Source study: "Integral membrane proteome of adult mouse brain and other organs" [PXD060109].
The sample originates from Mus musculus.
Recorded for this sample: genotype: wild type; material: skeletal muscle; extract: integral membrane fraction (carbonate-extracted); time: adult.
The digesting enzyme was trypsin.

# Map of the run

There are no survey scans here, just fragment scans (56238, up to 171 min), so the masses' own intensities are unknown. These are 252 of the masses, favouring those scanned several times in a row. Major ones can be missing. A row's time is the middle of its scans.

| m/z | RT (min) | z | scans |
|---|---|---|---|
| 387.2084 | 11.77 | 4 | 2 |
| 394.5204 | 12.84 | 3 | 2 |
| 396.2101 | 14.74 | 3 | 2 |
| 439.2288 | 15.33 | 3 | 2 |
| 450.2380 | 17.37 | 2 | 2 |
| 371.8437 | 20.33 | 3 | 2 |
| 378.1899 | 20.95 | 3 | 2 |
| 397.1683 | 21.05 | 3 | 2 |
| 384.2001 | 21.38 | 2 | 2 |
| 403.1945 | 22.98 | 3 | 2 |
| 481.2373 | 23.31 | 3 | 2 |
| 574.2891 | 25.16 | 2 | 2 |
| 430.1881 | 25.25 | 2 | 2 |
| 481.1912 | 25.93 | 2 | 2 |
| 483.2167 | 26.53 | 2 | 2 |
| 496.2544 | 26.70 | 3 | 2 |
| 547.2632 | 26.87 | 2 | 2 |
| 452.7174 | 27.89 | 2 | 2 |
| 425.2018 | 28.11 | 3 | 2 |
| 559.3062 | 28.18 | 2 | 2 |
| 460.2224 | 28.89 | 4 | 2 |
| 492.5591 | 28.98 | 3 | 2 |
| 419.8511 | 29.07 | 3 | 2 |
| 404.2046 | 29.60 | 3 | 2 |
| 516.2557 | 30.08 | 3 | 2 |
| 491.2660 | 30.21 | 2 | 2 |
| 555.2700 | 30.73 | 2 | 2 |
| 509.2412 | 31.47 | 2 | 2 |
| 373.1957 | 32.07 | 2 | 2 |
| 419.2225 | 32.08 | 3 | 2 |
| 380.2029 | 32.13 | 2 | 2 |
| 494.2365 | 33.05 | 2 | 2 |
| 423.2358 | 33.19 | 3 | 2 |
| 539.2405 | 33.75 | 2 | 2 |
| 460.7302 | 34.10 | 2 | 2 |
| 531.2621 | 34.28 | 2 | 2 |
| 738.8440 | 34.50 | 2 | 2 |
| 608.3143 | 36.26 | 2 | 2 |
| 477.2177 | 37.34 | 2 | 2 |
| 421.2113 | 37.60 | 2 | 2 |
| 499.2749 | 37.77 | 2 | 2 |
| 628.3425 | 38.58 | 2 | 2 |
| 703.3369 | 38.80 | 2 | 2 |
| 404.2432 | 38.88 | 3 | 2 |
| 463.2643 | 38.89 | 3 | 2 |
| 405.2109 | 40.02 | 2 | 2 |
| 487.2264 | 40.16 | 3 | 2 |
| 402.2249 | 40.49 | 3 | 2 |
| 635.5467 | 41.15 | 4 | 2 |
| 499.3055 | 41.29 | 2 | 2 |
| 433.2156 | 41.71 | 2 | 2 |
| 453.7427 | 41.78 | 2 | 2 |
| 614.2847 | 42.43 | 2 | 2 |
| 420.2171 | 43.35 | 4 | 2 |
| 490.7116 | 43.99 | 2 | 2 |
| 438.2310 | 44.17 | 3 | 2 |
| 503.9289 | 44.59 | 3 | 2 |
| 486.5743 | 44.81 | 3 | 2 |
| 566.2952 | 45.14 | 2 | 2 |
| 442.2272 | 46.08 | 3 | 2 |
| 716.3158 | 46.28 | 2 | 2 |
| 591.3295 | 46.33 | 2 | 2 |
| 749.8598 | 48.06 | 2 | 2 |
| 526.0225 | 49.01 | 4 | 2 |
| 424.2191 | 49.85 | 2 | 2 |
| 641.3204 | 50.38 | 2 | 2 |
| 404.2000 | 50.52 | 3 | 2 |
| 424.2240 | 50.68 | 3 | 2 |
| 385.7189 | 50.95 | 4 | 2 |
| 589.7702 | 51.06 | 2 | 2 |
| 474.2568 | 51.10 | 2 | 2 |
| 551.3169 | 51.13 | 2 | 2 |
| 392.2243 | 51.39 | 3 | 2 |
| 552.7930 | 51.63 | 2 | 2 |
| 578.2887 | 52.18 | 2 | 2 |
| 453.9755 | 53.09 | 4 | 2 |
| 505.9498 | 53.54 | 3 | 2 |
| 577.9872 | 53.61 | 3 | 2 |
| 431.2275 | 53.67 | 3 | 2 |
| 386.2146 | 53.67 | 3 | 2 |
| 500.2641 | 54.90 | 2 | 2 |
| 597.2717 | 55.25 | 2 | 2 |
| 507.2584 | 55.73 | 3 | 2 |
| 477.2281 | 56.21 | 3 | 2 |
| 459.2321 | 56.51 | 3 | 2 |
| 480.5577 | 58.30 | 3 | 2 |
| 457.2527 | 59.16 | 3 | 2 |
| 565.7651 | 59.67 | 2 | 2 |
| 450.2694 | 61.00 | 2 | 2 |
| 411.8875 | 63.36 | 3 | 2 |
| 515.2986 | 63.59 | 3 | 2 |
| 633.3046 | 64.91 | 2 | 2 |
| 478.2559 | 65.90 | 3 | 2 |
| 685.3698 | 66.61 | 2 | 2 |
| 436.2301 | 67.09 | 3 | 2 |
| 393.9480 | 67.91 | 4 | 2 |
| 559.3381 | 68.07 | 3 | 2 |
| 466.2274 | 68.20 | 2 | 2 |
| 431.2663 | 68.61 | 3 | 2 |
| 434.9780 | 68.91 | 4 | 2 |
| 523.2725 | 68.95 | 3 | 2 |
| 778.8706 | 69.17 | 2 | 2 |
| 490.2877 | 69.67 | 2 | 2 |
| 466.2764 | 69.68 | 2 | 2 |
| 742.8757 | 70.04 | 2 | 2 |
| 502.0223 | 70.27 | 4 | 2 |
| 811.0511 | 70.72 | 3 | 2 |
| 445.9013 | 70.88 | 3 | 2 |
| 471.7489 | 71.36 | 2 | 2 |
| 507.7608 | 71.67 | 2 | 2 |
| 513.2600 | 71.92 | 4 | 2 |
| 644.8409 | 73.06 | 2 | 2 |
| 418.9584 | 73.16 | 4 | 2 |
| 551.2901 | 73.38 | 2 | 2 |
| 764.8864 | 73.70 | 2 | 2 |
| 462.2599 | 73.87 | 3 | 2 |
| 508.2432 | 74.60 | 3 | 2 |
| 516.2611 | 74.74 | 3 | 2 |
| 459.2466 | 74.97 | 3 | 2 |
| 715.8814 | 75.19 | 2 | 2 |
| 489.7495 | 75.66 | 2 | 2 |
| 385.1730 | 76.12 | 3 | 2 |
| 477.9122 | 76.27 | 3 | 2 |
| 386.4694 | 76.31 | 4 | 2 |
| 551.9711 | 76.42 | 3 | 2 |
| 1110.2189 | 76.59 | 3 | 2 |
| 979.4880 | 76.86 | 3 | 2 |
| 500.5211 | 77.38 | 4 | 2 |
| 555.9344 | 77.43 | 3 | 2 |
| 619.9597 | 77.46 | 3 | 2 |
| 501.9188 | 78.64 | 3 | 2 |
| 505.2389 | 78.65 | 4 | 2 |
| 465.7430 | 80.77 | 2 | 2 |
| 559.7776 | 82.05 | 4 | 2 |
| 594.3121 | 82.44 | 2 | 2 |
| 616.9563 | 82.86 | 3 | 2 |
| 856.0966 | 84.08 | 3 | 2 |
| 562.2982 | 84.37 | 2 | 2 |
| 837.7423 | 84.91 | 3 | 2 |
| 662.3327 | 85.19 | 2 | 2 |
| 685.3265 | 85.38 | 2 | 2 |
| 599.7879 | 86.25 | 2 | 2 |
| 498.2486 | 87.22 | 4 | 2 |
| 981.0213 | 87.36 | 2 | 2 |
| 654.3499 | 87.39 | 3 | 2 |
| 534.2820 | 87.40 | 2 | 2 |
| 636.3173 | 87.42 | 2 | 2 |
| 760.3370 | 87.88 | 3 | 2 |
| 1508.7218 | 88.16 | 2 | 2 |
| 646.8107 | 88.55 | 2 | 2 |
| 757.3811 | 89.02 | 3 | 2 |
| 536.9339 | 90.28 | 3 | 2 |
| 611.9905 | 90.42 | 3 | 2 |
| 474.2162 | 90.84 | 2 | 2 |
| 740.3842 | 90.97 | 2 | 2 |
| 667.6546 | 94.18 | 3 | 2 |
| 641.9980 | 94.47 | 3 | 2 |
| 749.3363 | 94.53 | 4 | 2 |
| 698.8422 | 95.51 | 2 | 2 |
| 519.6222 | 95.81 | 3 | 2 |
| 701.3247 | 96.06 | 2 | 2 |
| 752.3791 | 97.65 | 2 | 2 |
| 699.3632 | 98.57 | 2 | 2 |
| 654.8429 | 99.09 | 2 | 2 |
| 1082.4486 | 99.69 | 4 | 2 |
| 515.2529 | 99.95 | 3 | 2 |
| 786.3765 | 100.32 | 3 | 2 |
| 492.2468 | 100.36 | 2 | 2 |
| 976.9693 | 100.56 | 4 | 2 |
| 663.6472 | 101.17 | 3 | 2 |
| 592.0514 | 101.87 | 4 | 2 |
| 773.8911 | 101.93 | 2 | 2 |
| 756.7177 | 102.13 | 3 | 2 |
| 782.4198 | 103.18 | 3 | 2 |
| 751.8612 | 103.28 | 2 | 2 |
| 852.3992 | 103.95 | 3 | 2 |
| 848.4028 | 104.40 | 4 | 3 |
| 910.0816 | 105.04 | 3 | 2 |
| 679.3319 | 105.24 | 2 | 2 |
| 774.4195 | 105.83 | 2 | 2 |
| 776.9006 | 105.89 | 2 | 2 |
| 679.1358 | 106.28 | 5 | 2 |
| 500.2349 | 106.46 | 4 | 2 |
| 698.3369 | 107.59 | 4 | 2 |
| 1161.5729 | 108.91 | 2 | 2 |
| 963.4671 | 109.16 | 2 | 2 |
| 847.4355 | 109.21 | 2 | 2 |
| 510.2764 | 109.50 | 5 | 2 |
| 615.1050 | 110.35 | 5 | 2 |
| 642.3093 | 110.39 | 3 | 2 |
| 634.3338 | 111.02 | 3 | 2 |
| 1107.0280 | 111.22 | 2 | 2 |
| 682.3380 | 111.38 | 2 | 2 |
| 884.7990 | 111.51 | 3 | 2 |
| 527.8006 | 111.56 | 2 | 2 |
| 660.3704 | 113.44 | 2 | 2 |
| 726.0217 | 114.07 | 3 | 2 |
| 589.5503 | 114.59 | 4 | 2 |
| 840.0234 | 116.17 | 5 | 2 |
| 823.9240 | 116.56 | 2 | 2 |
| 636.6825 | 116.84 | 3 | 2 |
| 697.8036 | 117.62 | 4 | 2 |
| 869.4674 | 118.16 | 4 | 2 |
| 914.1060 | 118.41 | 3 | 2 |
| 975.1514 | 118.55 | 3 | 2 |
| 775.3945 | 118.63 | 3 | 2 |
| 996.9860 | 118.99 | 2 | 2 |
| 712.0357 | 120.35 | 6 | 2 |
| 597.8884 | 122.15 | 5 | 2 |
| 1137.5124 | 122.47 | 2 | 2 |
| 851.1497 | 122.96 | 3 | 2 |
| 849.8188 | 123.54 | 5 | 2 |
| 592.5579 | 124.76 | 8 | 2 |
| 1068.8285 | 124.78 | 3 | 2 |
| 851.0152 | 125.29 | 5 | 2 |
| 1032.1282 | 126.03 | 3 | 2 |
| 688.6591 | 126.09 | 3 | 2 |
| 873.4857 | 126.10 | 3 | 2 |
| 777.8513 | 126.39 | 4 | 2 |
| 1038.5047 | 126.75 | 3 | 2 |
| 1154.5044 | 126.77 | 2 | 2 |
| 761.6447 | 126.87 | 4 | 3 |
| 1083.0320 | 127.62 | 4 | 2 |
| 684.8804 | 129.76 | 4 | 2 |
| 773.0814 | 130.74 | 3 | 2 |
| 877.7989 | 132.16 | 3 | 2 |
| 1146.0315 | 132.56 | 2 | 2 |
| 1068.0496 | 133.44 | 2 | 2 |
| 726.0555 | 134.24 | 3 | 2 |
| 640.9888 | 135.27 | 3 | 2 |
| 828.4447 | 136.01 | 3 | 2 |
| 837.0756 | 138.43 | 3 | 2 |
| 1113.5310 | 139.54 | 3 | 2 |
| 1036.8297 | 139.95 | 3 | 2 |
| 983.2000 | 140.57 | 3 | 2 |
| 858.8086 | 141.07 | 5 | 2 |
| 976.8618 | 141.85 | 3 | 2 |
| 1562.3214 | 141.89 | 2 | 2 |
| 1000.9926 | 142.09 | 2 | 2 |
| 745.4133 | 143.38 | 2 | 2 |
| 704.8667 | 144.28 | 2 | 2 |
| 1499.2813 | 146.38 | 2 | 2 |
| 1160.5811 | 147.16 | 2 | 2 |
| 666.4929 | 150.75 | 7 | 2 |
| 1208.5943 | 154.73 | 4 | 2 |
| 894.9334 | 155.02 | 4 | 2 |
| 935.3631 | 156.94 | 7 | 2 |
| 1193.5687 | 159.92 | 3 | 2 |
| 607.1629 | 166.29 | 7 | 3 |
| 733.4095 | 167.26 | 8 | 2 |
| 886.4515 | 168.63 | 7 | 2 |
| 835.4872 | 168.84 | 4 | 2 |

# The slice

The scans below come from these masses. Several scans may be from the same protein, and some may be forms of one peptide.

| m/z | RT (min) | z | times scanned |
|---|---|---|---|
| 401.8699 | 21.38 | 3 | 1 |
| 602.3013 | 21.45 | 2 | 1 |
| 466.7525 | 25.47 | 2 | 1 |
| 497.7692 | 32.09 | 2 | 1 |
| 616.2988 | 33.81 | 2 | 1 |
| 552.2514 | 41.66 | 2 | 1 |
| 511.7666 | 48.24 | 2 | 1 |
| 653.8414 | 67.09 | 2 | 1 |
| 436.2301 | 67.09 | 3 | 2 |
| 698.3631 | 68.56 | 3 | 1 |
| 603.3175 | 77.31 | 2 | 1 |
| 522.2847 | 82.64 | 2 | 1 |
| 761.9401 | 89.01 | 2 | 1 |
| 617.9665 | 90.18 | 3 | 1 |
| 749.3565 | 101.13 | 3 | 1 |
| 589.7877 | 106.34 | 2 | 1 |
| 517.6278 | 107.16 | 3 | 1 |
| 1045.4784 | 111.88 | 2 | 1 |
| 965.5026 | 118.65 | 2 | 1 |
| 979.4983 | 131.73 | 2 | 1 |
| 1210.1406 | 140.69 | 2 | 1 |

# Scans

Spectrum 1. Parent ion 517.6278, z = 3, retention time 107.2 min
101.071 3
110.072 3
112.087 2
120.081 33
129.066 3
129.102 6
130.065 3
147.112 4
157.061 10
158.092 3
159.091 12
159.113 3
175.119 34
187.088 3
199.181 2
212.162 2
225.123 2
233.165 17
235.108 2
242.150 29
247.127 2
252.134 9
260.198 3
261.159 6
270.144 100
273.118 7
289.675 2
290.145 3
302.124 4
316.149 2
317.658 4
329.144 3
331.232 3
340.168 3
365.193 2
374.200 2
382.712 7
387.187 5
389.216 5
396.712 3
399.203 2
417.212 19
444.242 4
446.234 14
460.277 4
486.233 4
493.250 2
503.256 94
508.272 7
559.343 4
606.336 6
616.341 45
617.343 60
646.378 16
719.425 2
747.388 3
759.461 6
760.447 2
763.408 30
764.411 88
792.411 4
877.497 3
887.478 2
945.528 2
Candidates:
1) K[Formyl]AHQLWLSVEALK: 30%
2) [Formyl]-KAHQLWLSVEALK: 5%
Labelled peaks for the first candidate: y6 at 646.38, immonium W at 159.09, y7 at 759.46, a1 at 129.10, b5 at 606.34, y4 at 460.28, b7-H2O++ at 444.24, y1 at 147.11, y5 at 559.34, b6 at 792.41, y3 at 331.23, immonium Q at 101.07, y2 at 260.20, b6++ at 396.71, immonium H at 110.07, b4 at 493.25, y8 at 945.53, b3 at 365.19, b7-H2O at 887.48, b4++ at 247.13

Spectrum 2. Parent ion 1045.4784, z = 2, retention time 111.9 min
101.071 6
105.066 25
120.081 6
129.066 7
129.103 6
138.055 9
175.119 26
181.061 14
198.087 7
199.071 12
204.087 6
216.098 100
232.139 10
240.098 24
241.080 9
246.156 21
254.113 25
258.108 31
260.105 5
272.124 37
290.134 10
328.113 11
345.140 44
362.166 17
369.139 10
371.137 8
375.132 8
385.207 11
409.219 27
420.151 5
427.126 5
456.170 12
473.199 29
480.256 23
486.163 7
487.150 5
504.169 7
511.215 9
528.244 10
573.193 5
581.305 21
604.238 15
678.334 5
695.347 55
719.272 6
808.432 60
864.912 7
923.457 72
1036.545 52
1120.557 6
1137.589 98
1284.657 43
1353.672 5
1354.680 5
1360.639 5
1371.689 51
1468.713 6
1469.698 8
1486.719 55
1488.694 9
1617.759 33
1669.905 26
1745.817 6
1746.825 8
Candidates:
1) SQEQMDSFTLDINTAYAR: 99%
Labelled peaks: b2 at 216.10, y10 at 1137.59, y8 at 923.46, y7 at 808.43, y6 at 695.35, y13 at 1486.72, y9 at 1036.55, y12 at 1371.69, b3 at 345.14, y11 at 1284.66, y14 at 1617.76, internal-QE at 258.11, b4 at 473.20, y3 at 409.22, y1 at 175.12, internal-QE-H2O at 240.10, y4 at 480.26, y5 at 581.31, y2 at 246.16, b5 at 604.24, b2-NH3 at 199.07, b4-NH3 at 456.17, b3-NH3 at 328.11, y15 isotope at 1746.83, y13-NH3 at 1469.70, internal-QMD at 375.13, b2-H2O at 198.09, y13-H2O at 1468.71, immonium Q at 101.07, b6 at 719.27, y15 at 1745.82, immonium F at 120.08, y10-NH3 at 1120.56, y12-H2O isotope at 1354.68, y12-H2O at 1353.67, internal-QM at 260.11

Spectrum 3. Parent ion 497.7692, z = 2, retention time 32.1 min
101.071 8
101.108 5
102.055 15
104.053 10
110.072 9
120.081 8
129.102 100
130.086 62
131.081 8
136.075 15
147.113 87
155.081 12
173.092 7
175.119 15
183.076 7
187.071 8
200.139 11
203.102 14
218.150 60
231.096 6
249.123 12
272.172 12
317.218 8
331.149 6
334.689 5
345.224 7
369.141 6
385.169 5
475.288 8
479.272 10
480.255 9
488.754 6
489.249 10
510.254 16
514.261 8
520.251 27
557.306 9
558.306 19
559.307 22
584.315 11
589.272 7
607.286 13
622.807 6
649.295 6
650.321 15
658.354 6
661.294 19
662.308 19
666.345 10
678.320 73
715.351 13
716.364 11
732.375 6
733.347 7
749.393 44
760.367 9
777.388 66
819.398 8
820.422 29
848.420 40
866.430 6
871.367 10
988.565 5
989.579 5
Candidates:
1) RTFDSAVAK: 99%
Labelled peaks: y1-H2O at 129.10, y1 at 147.11, b6 at 678.32, b7 at 777.39, y1-NH3 at 130.09, y2 at 218.15, a7 at 749.39, b8 at 848.42, y8-H2O at 820.42, b4 at 520.25, b6-NH3 at 661.29, a6 at 650.32, b5 at 607.29, internal-TF at 249.12, y2-H2O at 200.14, b7-NH3 at 760.37, immonium F at 120.08, y3 at 317.22, y5 at 475.29, b5-H2O at 589.27, b6-NH3++ at 331.15, immonium K at 101.11

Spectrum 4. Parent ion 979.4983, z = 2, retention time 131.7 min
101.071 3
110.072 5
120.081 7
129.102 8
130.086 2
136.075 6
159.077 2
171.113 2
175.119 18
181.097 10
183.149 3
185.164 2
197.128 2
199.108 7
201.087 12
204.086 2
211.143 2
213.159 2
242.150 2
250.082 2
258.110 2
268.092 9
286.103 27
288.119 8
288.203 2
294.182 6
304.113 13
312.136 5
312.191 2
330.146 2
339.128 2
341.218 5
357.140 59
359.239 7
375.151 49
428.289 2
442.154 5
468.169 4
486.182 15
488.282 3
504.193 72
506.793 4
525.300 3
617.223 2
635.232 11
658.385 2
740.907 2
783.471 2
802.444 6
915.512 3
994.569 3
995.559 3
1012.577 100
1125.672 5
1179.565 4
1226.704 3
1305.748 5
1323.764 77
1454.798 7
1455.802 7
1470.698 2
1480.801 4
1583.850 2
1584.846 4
Candidates:
1) [Formyl]-TSSAEMPTIPLGSAVEAIR: 85%
Labelled peaks: y10 at 1012.58, y13 at 1323.76, b5 at 504.19, b4-H2O at 357.14, b4 at 375.15, b3-H2O at 286.10, y1 at 175.12, b5-H2O at 486.18, b3 at 304.11, internal-AE at 201.09, b6 at 635.23, internal-PT-H2O at 181.10, internal-SAE at 288.12, y14 isotope at 1455.80, internal-PT at 199.11, y3 at 359.24, y14 at 1454.80, y8 at 802.44, internal-PTI-H2O at 294.18, internal-MPT-H2O at 312.14, y13-H2O at 1305.75, y11 at 1125.67, y10++ at 506.79, y15 isotope at 1584.85, y12 at 1226.70, internal-IP-CO at 183.15, y10-NH3 at 995.56, y4 at 488.28, y10-H2O at 994.57, internal-PLGSAV at 525.30, y2 at 288.20, internal-LG at 171.11, y15 at 1583.85, internal-MPT at 330.15, internal-SA at 159.08, y6 at 658.39, b15 at 1470.70, b6-H2O at 617.22, internal-IP at 211.14, internal-PTI at 312.19

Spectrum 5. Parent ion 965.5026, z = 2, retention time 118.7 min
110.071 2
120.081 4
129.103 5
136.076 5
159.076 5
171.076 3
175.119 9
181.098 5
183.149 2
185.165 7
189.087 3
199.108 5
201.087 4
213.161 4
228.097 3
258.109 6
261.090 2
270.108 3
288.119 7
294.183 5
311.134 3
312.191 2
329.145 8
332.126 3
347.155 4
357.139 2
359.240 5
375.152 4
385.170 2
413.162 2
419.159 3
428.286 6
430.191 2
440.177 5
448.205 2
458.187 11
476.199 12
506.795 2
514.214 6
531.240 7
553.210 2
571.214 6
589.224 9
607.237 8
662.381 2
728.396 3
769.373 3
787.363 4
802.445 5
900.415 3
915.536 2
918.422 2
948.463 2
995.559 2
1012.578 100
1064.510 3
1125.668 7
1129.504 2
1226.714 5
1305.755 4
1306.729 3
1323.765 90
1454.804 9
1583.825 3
Against scan 4, the neutral mass is about 27.99 Da lighter. Recurring here: that scan's y8, y10, y10++, y11, y12, y13, y14 and y15. Moved by the same mass: scan 4's b4 to 347.16, b5 to 476.20, b6 to 607.24.
Candidates:
1) TSSAEMPTIPLGSAVEAIR: 99%
Labelled peaks: y10 at 1012.58, y13 at 1323.77, b5 at 476.20, b5-H2O at 458.19, y1 at 175.12, y14 at 1454.80, b6-H2O at 589.22, b6 at 607.24, b4-H2O at 329.15, internal-SAE at 288.12, y11 at 1125.67, b3-H2O at 258.11, y8 at 802.45, internal-PTI-H2O at 294.18, y3 at 359.24, internal-PT-H2O at 181.10, y12 at 1226.71, internal-SA at 159.08, internal-PT at 199.11, internal-SSAE at 375.15, b4 at 347.16, y13-H2O at 1305.76, internal-AE at 201.09, y13-NH3 at 1306.73, internal-AEM at 332.13, b9-H2O at 900.42, b2 at 189.09, internal-SAEM at 419.16, internal-SAE-H2O at 270.11, y7-NH3 at 728.40, y15 at 1583.83, b2-H2O at 171.08, y13++ at 662.38, b9 at 918.42, y10-NH3 at 995.56, internal-EM at 261.09, internal-PTI at 312.19, a5 at 448.21, y10++ at 506.80, y9 at 915.54

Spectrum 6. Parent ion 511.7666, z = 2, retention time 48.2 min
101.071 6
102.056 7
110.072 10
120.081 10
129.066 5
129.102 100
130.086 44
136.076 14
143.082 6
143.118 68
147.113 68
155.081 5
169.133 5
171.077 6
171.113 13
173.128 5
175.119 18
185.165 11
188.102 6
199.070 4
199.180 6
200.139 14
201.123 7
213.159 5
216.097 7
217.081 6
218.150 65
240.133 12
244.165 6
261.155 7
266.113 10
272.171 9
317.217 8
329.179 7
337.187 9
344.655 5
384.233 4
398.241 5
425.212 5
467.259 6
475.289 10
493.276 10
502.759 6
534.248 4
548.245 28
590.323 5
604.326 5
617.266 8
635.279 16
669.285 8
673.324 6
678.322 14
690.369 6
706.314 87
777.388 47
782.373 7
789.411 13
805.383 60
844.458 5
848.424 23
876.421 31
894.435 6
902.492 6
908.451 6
Relative to scan 3, this peptide measures about 27.99 Da heavier. Recurring here: that scan's y1, y2, y3 and y5. Shifted by that mass: scan 3's b4 to 548.25, b5 to 635.28, b6 to 706.31, b7 to 805.38, b8 to 876.42.
Candidates:
1) [Formyl]-RTFDSAVAK: 70%
2) RT[Formyl]FDSAVAK: 15%
Labelled peaks for the first candidate: y1-H2O at 129.10, b6 at 706.31, internal-AV-CO at 143.12, y1 at 147.11, y2 at 218.15, b7 at 805.38, a7 at 777.39, y1-NH3 at 130.09, b8 at 876.42, b4 at 548.25, a8 at 848.42, b5 at 635.28, y2-H2O at 200.14, a6 at 678.32, internal-AV at 171.11, immonium F at 120.08, b4-NH3++ at 266.11, y5 at 475.29, y3 at 317.22, b5-H2O at 617.27, internal-SAVA at 329.18, y2-NH3 at 201.12, precursor-H2O++ at 502.76, b6-H2O++ at 344.66

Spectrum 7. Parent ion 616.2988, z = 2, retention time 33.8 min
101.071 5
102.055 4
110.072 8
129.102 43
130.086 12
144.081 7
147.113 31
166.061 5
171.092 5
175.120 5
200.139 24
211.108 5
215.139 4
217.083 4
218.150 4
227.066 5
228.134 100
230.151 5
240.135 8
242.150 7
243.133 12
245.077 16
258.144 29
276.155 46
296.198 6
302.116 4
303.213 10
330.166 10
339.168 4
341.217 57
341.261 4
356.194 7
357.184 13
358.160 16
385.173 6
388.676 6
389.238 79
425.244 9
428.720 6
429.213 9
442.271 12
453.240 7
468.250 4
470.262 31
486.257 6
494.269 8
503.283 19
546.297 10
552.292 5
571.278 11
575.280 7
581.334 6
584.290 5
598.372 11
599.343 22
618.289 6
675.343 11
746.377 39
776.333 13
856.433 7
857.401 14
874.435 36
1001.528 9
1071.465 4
Candidates:
1) [Formyl]-SEIQAEQDRK: 75%
2) S[Formyl]EIQAEQDRK: 15%
Labelled peaks for the first candidate: y1-H2O at 129.10, y6 at 746.38, y7 at 874.44, y1 at 147.11, b2 at 245.08, b3 at 358.16, y7-NH3 at 857.40, y1-NH3 at 130.09, y5 at 675.34, y2 at 303.21, a3 at 330.17, y4 at 546.30, y7-H2O at 856.43, y7-H2O++ at 428.72, b2-H2O at 227.07, immonium Q at 101.07, a2 at 217.08, immonium E at 102.06

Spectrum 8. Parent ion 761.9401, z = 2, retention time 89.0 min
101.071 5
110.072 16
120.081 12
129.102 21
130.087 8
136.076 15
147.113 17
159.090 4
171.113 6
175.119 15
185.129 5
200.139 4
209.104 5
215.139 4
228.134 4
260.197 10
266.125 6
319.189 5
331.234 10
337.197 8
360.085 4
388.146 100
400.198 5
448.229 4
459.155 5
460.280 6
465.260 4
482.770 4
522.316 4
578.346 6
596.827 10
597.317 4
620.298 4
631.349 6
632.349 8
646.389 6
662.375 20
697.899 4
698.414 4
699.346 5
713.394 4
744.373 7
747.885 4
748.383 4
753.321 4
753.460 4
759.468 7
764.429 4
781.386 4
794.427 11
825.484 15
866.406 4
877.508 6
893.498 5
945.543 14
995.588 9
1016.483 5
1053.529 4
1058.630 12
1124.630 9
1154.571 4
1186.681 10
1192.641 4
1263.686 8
Candidates:
1) KAHQLWLSVEALK: 99%
Labelled peaks: y1-H2O at 129.10, y11++ at 662.38, y1 at 147.11, immonium H at 110.07, y8 at 945.54, y9 at 1058.63, y10 at 1186.68, b10++ at 596.83, y2 at 260.20, y3 at 331.23, b11 at 1263.69, y1-NH3 at 130.09, b3 at 337.20, b11++ at 632.35, y7 at 759.47, y6 at 646.39, b5 at 578.35, b7 at 877.51, y4 at 460.28, b3-H2O at 319.19, immonium Q at 101.07, b10 at 1192.64, y12++ at 697.90, immonium W at 159.09, b6 at 764.43, b4-NH3 at 448.23, b4 at 465.26, b2 at 200.14, b8++ at 482.77

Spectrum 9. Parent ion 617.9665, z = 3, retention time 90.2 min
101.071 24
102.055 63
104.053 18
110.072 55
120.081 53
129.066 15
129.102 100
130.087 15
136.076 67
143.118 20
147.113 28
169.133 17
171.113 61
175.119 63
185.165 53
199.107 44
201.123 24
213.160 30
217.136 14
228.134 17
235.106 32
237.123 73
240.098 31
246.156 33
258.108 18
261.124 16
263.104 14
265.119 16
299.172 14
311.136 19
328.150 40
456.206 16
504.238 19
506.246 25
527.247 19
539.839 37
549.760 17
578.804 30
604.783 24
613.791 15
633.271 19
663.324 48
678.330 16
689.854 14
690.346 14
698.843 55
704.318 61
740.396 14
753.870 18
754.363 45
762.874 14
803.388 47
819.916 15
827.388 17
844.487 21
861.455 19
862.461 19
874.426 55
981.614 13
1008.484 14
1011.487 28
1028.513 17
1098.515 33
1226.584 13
Candidates:
1) [Formyl]-GIEQAVQSHAVAEEEAR: 85%
Labelled peaks: y1 at 175.12, immonium E at 102.06, a2 at 171.11, y6 at 704.32, y8 at 874.43, y13++ at 698.84, immonium H at 110.07, y12++ at 663.32, y7 at 803.39, b7 at 754.36, b2 at 199.11, b3 at 328.15, y2 at 246.16, y10 at 1098.52, internal-EQ-H2O at 240.10, y9 at 1011.49, y9++ at 506.25, y11-H2O++ at 604.78, immonium Q at 101.07, y4 at 504.24, b5 at 527.25, y14-H2O++ at 753.87, internal-EQ at 258.11, internal-VQ at 228.13, y10++ at 549.76, y15++ at 827.39, b4 at 456.21, y11++ at 613.79, y14++ at 762.87, internal-QAV at 299.17, y11 at 1226.58

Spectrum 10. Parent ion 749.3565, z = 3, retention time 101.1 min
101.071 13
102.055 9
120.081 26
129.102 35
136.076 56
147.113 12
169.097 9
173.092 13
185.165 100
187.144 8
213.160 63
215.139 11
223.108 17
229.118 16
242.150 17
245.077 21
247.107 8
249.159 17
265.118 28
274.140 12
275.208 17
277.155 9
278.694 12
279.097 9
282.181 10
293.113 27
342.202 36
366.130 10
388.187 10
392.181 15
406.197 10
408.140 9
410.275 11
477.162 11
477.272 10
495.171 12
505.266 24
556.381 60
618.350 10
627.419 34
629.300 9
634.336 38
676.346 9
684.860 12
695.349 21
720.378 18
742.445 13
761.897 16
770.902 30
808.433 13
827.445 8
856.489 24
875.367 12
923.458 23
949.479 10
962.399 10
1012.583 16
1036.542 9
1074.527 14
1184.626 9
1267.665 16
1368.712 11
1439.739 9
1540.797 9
Relative to scan 2, the neutral mass is about 156.11 Da heavier. The peaks in common include scan 2's y6, y7, y8 and y9. Shifted by that mass: scan 2's b4 to 629.30 (b5 here), b6 to 875.37 (b7 here).
Candidates:
1) RSQEQMDSFTLDINTAYAR: 90%
Labelled peaks: immonium Y at 136.08, immonium F at 120.08, y8 at 923.46, y6 at 695.35, immonium Q at 101.07, y7 at 808.43, b7 at 875.37, b8 at 962.40, b5 at 629.30, immonium E at 102.06, y9 at 1036.54

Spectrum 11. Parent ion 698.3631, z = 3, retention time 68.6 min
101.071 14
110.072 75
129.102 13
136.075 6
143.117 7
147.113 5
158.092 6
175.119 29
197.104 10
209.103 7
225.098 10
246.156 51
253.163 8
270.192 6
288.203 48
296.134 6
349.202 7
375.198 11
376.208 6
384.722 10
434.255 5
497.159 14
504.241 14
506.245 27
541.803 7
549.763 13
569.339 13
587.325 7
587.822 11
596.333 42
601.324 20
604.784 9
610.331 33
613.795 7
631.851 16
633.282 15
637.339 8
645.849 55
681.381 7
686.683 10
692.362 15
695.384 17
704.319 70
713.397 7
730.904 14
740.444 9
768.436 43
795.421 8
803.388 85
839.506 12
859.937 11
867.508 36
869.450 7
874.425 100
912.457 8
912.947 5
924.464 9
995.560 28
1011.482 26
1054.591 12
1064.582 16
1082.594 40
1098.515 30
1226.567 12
Relative to scan 9, this peptide measures about 241.19 Da heavier. The peaks in common include that scan's y7, y8, y9, y9++, y10, y10++, y11 and y11++. Shifted by that mass: scan 9's b3 to 569.34 (b5 here), b5 to 768.44 (b7 here), b7 to 995.56 (b9 here).
Candidates:
1) LRGIEQAVQSHAVAEEEAR: 99%
Labelled peaks: y8 at 874.43, y7 at 803.39, immonium H at 110.07, y6 at 704.32, b12++ at 645.85, y2 at 246.16, b7 at 768.44, b10 at 1082.59, b8 at 867.51, b11++ at 610.33, y10 at 1098.52, y1 at 175.12, b9 at 995.56, y9++ at 506.25, y9 at 1011.48, b11-H2O++ at 601.32, b13++ at 695.38, b10-H2O at 1064.58, precursor-H2O+++ at 692.36, y5 at 633.28, immonium Q at 101.07, y4 at 504.24, b14++ at 730.90, b5 at 569.34, y10++ at 549.76, y11 at 1226.57, a8 at 839.51, y3 at 375.20, b16++ at 859.94, internal-SH-CO at 197.10, internal-SH at 225.10, b7++ at 384.72, b17++ at 924.46, y11-H2O++ at 604.78, a7 at 740.44, b2-NH3 at 253.16, b15++ at 795.42, b12-NH3++ at 637.34, b10++ at 541.80, b6++ at 349.20, internal-HA at 209.10, y11++ at 613.80, y1-NH3 at 158.09, b2 at 270.19, internal-SHA at 296.13, b7-NH3++ at 376.21, b8++ at 434.26

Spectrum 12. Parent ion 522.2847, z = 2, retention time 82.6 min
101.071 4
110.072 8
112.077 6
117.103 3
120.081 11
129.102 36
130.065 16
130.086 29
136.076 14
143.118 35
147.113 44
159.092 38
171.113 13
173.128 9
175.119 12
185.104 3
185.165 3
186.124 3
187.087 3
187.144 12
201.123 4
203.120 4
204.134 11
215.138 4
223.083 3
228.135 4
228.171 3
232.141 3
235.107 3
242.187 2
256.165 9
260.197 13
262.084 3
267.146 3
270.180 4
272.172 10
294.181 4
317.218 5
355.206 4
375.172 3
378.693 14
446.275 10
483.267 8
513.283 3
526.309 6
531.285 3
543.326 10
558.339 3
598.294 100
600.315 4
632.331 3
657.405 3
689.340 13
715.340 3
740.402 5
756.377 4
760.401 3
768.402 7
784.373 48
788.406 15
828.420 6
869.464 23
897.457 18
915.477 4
Candidates:
1) [Formyl]-RVAQDWLK: 85%
Labelled peaks: b5 at 598.29, b6 at 784.37, y1 at 147.11, immonium W at 159.09, y1-H2O at 129.10, internal-VA-CO at 143.12, y1-NH3 at 130.09, a7 at 869.46, b7 at 897.46, y2 at 260.20, internal-VA at 171.11, y3 at 446.28, b4 at 483.27, immonium Q at 101.07, a6 at 756.38, b3 at 355.21, y6 at 760.40, precursor-H2O++ at 513.28, b1 at 185.10, b2-NH3 at 267.15, y2-H2O at 242.19

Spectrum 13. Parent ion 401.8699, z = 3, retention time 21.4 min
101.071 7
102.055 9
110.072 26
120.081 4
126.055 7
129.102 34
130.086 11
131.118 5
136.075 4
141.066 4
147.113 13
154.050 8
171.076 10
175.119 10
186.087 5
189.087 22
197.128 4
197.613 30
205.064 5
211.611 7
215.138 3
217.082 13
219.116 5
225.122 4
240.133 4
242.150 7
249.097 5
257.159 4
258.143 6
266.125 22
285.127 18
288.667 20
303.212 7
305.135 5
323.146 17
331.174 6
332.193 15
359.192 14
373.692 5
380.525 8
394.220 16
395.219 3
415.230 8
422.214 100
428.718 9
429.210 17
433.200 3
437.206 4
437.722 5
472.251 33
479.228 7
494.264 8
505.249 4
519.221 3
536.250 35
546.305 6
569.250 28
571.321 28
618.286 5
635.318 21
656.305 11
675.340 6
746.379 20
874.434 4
Candidates:
1) SEIQAEQDRK: 99%
Labelled peaks: y1-H2O at 129.10, a2 at 189.09, y6 at 746.38, y7-NH3++ at 429.21, y1 at 147.11, b2 at 217.08, y1-NH3 at 130.09, immonium E at 102.06, y7-H2O++ at 428.72, y8++ at 494.26, y2 at 303.21, immonium Q at 101.07, y4 at 546.31, y5 at 675.34, y7++ at 437.72, y6++ at 373.69, y7 at 874.43

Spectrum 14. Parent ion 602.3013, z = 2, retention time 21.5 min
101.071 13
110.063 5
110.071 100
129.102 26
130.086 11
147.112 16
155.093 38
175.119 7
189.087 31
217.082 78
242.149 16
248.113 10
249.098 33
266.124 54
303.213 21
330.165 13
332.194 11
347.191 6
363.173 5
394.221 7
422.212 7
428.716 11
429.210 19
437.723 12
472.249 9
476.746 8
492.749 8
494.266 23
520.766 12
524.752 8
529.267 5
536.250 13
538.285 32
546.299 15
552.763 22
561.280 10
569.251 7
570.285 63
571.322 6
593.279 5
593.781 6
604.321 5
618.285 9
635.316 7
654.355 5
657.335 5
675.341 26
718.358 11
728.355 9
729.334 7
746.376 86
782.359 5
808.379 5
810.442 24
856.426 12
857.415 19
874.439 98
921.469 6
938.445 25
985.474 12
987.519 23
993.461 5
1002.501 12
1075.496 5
Same neutral mass as scan 13, in a different charge state and at about the same time. Shared peaks include scan 13's y1, y2, y4, y5, y6, y7, y7++ and y8++.
Candidates:
1) SEIQAEQDRK: 99%
Labelled peaks: y7 at 874.44, y6 at 746.38, b2 at 217.08, a2 at 189.09, y1-H2O at 129.10, y5 at 675.34, y8 at 987.52, y8++ at 494.27, y2 at 303.21, y7-NH3 at 857.42, y7-NH3++ at 429.21, internal-IQ at 242.15, y1 at 147.11, y4 at 546.30, immonium Q at 101.07, b3 at 330.17, y7-H2O at 856.43, y7++ at 437.72, y1-NH3 at 130.09, y7-H2O++ at 428.72, precursor-NH3++ at 593.78, b5 at 529.27, y5-H2O at 657.34

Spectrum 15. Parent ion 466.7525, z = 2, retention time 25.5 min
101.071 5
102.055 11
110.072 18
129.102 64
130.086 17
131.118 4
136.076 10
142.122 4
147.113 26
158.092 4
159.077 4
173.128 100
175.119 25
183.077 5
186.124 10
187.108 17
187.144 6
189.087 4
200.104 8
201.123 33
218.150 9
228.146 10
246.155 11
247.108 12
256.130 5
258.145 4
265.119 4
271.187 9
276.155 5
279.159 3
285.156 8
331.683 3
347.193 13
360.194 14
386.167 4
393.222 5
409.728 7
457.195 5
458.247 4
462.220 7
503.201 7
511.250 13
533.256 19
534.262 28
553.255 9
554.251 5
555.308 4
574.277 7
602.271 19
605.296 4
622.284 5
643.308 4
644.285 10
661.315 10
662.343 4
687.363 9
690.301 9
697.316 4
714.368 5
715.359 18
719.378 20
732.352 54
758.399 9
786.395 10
Candidates:
1) RGEC[Carbamidomethyl]VLAK: 65%
Labelled peaks: y1-H2O at 129.10, y2-NH3 at 201.12, y1 at 147.11, y6 at 719.38, b5 at 602.27, b6 at 715.36, y1-NH3 at 130.09, y6++ at 360.19, immonium E at 102.06, b7 at 786.40, y2 at 218.15, y7-H2O at 758.40, a6 at 687.36, b4 at 503.20, a5 at 574.28, precursor-NH3++ at 458.25

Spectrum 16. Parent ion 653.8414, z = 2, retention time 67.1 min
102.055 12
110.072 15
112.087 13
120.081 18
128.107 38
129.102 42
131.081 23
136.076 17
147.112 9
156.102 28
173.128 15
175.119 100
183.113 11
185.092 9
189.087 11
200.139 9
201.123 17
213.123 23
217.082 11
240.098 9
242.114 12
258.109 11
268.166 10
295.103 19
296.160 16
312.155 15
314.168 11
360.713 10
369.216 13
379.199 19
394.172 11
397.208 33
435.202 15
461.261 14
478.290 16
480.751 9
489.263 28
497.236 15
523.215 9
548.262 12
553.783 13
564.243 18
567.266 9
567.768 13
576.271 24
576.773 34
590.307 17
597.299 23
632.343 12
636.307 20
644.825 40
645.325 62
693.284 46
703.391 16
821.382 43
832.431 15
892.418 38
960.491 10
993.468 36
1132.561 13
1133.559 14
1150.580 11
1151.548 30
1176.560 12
Candidates:
1) LSEQELEFRR: 99%
Labelled peaks: y1 at 175.12, precursor-NH3++ at 645.33, y7++ at 489.26, y9++ at 597.30, immonium F at 120.08, y4-NH3 at 590.31, b2 at 201.12, y5-NH3 at 703.39, y3 at 478.29, a2 at 173.13, b3-H2O at 312.16, y6-NH3 at 832.43, b9 isotope at 1133.56, y3-NH3 at 461.26, immonium R-NH3 at 112.09, y8++ at 553.78, b9 at 1132.56, y9-NH3 at 1176.56, immonium E at 102.06, b2-H2O at 183.11, y7-NH3 at 960.49, y5++ at 360.71, y7-NH3++ at 480.75

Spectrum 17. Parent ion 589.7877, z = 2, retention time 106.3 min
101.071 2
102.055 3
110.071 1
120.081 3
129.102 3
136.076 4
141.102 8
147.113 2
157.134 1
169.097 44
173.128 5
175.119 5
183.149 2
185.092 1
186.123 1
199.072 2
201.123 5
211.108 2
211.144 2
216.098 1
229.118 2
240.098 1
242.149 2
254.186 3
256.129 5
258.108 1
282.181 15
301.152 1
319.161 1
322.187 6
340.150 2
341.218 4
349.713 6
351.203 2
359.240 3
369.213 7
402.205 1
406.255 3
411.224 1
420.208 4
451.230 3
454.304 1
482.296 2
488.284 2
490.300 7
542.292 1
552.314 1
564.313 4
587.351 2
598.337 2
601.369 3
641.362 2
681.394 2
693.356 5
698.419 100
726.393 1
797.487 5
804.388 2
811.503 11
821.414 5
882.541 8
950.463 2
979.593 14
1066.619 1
Candidates:
1) [Formyl]-LSEQELEFR: 35%
Labelled peaks: y2 at 322.19, y1 at 175.12, a2 at 201.12, y6 at 821.41, y5 at 693.36, y4 at 564.31, immonium E at 102.06, immonium F at 120.08, y3 at 451.23, b2-H2O at 211.11, immonium Q at 101.07, y6-NH3 at 804.39, y7 at 950.46, b3-H2O at 340.15, b2 at 229.12, y6-H2O++ at 402.21

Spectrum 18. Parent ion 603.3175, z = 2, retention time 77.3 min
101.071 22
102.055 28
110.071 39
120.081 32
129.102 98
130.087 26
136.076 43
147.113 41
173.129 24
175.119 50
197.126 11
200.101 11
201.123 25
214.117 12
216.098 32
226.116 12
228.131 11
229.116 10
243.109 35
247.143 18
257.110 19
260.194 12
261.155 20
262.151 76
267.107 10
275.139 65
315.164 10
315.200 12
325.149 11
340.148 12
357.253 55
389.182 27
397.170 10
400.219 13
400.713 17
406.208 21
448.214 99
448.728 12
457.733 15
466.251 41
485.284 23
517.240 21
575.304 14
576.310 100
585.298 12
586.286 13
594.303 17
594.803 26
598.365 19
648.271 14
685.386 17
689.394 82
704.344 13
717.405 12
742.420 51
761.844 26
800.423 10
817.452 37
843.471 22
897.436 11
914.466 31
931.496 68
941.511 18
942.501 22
Candidates:
1) [Formyl]-FVNQLKGESR: 80%
Labelled peaks: y5 at 576.31, y4 at 448.21, y6 at 689.39, y2 at 262.15, y8 at 931.50, b2 at 275.14, y1 at 175.12, y8++ at 466.25, y7 at 817.45, internal-NQ at 243.11, immonium F at 120.08, y8-NH3 at 914.47, immonium E at 102.06, b3 at 389.18, precursor-NH3++ at 594.80, immonium Q at 101.07, b4 at 517.24, a2 at 247.14, y7-NH3++ at 400.71, y8-NH3++ at 457.73, internal-VN at 214.12, y7-NH3 at 800.42, internal-KGE at 315.16

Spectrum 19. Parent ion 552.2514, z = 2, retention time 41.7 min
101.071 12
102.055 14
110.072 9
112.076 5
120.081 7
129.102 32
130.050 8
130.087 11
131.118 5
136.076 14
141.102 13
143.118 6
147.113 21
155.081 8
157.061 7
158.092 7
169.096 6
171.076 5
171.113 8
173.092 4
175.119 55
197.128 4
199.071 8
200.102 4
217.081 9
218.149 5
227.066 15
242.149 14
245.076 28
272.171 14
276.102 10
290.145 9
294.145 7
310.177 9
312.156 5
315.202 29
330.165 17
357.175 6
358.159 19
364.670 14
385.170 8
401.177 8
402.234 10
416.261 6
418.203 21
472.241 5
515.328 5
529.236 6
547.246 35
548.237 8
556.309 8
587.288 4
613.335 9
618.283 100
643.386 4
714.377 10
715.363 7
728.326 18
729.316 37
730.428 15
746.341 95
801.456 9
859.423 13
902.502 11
Candidates:
1) [Formyl]-SEIQAEQDR: 85%
Labelled peaks: y5 at 618.28, y6 at 746.34, y1 at 175.12, y6-NH3 at 729.32, y4 at 547.25, b2 at 245.08, y3 at 418.20, b3 at 358.16, y6-H2O at 728.33, a3 at 330.17, b2-H2O at 227.07, internal-IQ at 242.15, immonium E at 102.06, y6-H2O++ at 364.67, y7 at 859.42, immonium Q at 101.07, a2 at 217.08, y2 at 290.15, y3-NH3 at 401.18, y1-NH3 at 158.09, y4-H2O at 529.24, internal-QA at 200.10

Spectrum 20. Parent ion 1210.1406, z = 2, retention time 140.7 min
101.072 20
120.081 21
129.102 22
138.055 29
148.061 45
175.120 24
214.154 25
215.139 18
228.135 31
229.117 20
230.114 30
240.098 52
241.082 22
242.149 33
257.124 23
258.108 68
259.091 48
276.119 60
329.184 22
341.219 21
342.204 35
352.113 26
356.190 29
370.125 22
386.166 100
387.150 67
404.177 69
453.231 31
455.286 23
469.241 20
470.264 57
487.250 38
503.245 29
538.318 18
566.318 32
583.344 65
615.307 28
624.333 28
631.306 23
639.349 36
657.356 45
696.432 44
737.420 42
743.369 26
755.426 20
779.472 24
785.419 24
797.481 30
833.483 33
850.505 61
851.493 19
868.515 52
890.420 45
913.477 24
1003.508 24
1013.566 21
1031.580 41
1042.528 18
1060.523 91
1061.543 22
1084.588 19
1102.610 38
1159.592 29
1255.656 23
Candidates:
1) QIVEILTAYASAVGIGTTQVQQE: 99%
Labelled peaks: y3-H2O at 386.17, y10 at 1060.52, y3 at 404.18, y2-H2O at 258.11, y3-NH3 at 387.15, b5 at 583.34, b8-H2O at 850.51, y2 at 276.12, b4 at 470.26, b8 at 868.52, y2-NH3 at 259.09, y1 at 148.06, y8 at 890.42, b6 at 696.43, b9 at 1031.58, b10 at 1102.61, internal-IVE at 342.20, b2 at 242.15, b5-NH3 at 566.32, internal-QV at 228.14, b4-NH3 at 453.23, b7 at 797.48, internal-TQ at 230.11, y11 at 1159.59, y4 at 503.25, a2 at 214.15, b7-H2O at 779.47, y9 at 1003.51, internal-QQ at 257.12, internal-IVEI at 455.29, y5 at 631.31, internal-TQV at 329.18, b3 at 341.22, b9-H2O at 1013.57, a1 at 101.07, internal-VE at 229.12, b8-NH3 at 851.49, b10-H2O at 1084.59, y10-H2O at 1042.53, internal-LT at 215.14

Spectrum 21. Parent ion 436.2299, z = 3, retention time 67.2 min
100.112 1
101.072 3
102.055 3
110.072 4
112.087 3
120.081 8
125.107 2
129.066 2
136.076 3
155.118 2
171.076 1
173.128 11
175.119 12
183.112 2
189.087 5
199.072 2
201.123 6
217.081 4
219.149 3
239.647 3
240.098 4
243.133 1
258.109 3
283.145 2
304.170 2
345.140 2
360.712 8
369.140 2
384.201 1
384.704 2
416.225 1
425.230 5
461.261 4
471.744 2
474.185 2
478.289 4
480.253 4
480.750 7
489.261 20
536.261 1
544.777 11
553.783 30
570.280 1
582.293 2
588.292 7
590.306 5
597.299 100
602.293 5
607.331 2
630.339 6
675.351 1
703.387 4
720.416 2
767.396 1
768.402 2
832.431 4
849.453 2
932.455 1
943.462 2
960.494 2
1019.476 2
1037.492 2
The same neutral mass as scan 16, in a different charge state and at about the same time. The peaks in common include scan 16's b2, y1, y3, y5++, y7++, y8++ and y9++.
Candidates:
1) LSEQELEFRR: 99%
Labelled peaks: y9++ at 597.30, y8++ at 553.78, y7++ at 489.26, y1 at 175.12, a2 at 173.13, y8-H2O++ at 544.78, y5++ at 360.71, immonium F at 120.08, y7-NH3++ at 480.75, y9-H2O++ at 588.29, b2 at 201.12, y4-NH3 at 590.31, internal-SE-CO at 189.09, y6++ at 425.23, internal-SE at 217.08, y3-NH3 at 461.26, y5-NH3 at 703.39, y7-H2O++ at 480.25, internal-EQ-H2O at 240.10, y6-NH3 at 832.43, y3 at 478.29, immonium Q at 101.07, immonium E at 102.06, y3++ at 239.65, internal-EQ at 258.11, immonium R-NH3 at 112.09, y4++ at 304.17, y7-NH3 at 960.49, y5 at 720.42, internal-SEQ at 345.14, y6 at 849.45, internal-SEQE at 474.19, b2-H2O at 183.11, y4 at 607.33, internal-SE-H2O at 199.07, y6-H2O++ at 416.23, internal-EL at 243.13

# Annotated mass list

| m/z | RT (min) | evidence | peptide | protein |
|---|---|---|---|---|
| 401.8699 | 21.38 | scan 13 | SEIQAEQDRK | Immt |
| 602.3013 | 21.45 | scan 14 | SEIQAEQDRK | Immt |
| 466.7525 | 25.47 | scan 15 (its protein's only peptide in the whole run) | RGEC[Carbamidomethyl]VLAK (uncertain) | Gphn, if the peptide is right (rests on one peptide) |
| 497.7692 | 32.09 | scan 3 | RTFDSAVAK | Immt |
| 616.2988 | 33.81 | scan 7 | [Formyl]-SEIQAEQDRK (site uncertain) | Immt |
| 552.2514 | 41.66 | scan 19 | [Formyl]-SEIQAEQDR | Immt |
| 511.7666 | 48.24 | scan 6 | [Formyl]-RTFDSAVAK (site uncertain) | Immt |
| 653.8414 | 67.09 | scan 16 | LSEQELEFRR | Immt |
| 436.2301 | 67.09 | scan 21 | LSEQELEFRR | Immt |
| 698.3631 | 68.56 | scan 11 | LRGIEQAVQSHAVAEEEAR | Immt |
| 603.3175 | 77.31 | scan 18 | [Formyl]-FVNQLKGESR (uncertain) | Immt, if the peptide is right |
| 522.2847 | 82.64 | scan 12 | [Formyl]-RVAQDWLK | Immt |
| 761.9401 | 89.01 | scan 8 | KAHQLWLSVEALK | Immt |
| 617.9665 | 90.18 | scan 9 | [Formyl]-GIEQAVQSHAVAEEEAR | Immt |
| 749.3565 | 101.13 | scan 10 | RSQEQMDSFTLDINTAYAR | Immt |
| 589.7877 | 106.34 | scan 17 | [Formyl]-LSEQELEFR (only a guess) | Immt, if the peptide is right |
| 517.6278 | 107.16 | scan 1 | K[Formyl]AHQLWLSVEALK (only a guess) | Immt, if the peptide is right |
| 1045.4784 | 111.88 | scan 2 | SQEQMDSFTLDINTAYAR | Immt |
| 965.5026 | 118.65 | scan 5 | TSSAEMPTIPLGSAVEAIR | Immt |
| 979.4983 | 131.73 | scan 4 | [Formyl]-TSSAEMPTIPLGSAVEAIR | Immt |
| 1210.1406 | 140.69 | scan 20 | QIVEILTAYASAVGIGTTQVQQE | Immt |

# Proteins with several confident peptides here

- Scans 2, 3, 4, 5, 6, 7, 8, 9, 10, 11, 12, 13, 14, 16, 19, 20 and 21: 12 peptides of MICOS complex subunit Mic60 (Immt, Q8CAQ8). These scans cover residues 442-450, 457-466, 516-576, 581-599, 718-725 and 735-757 of its 757 residues. Scans 1, 17 and 18 may belong here too.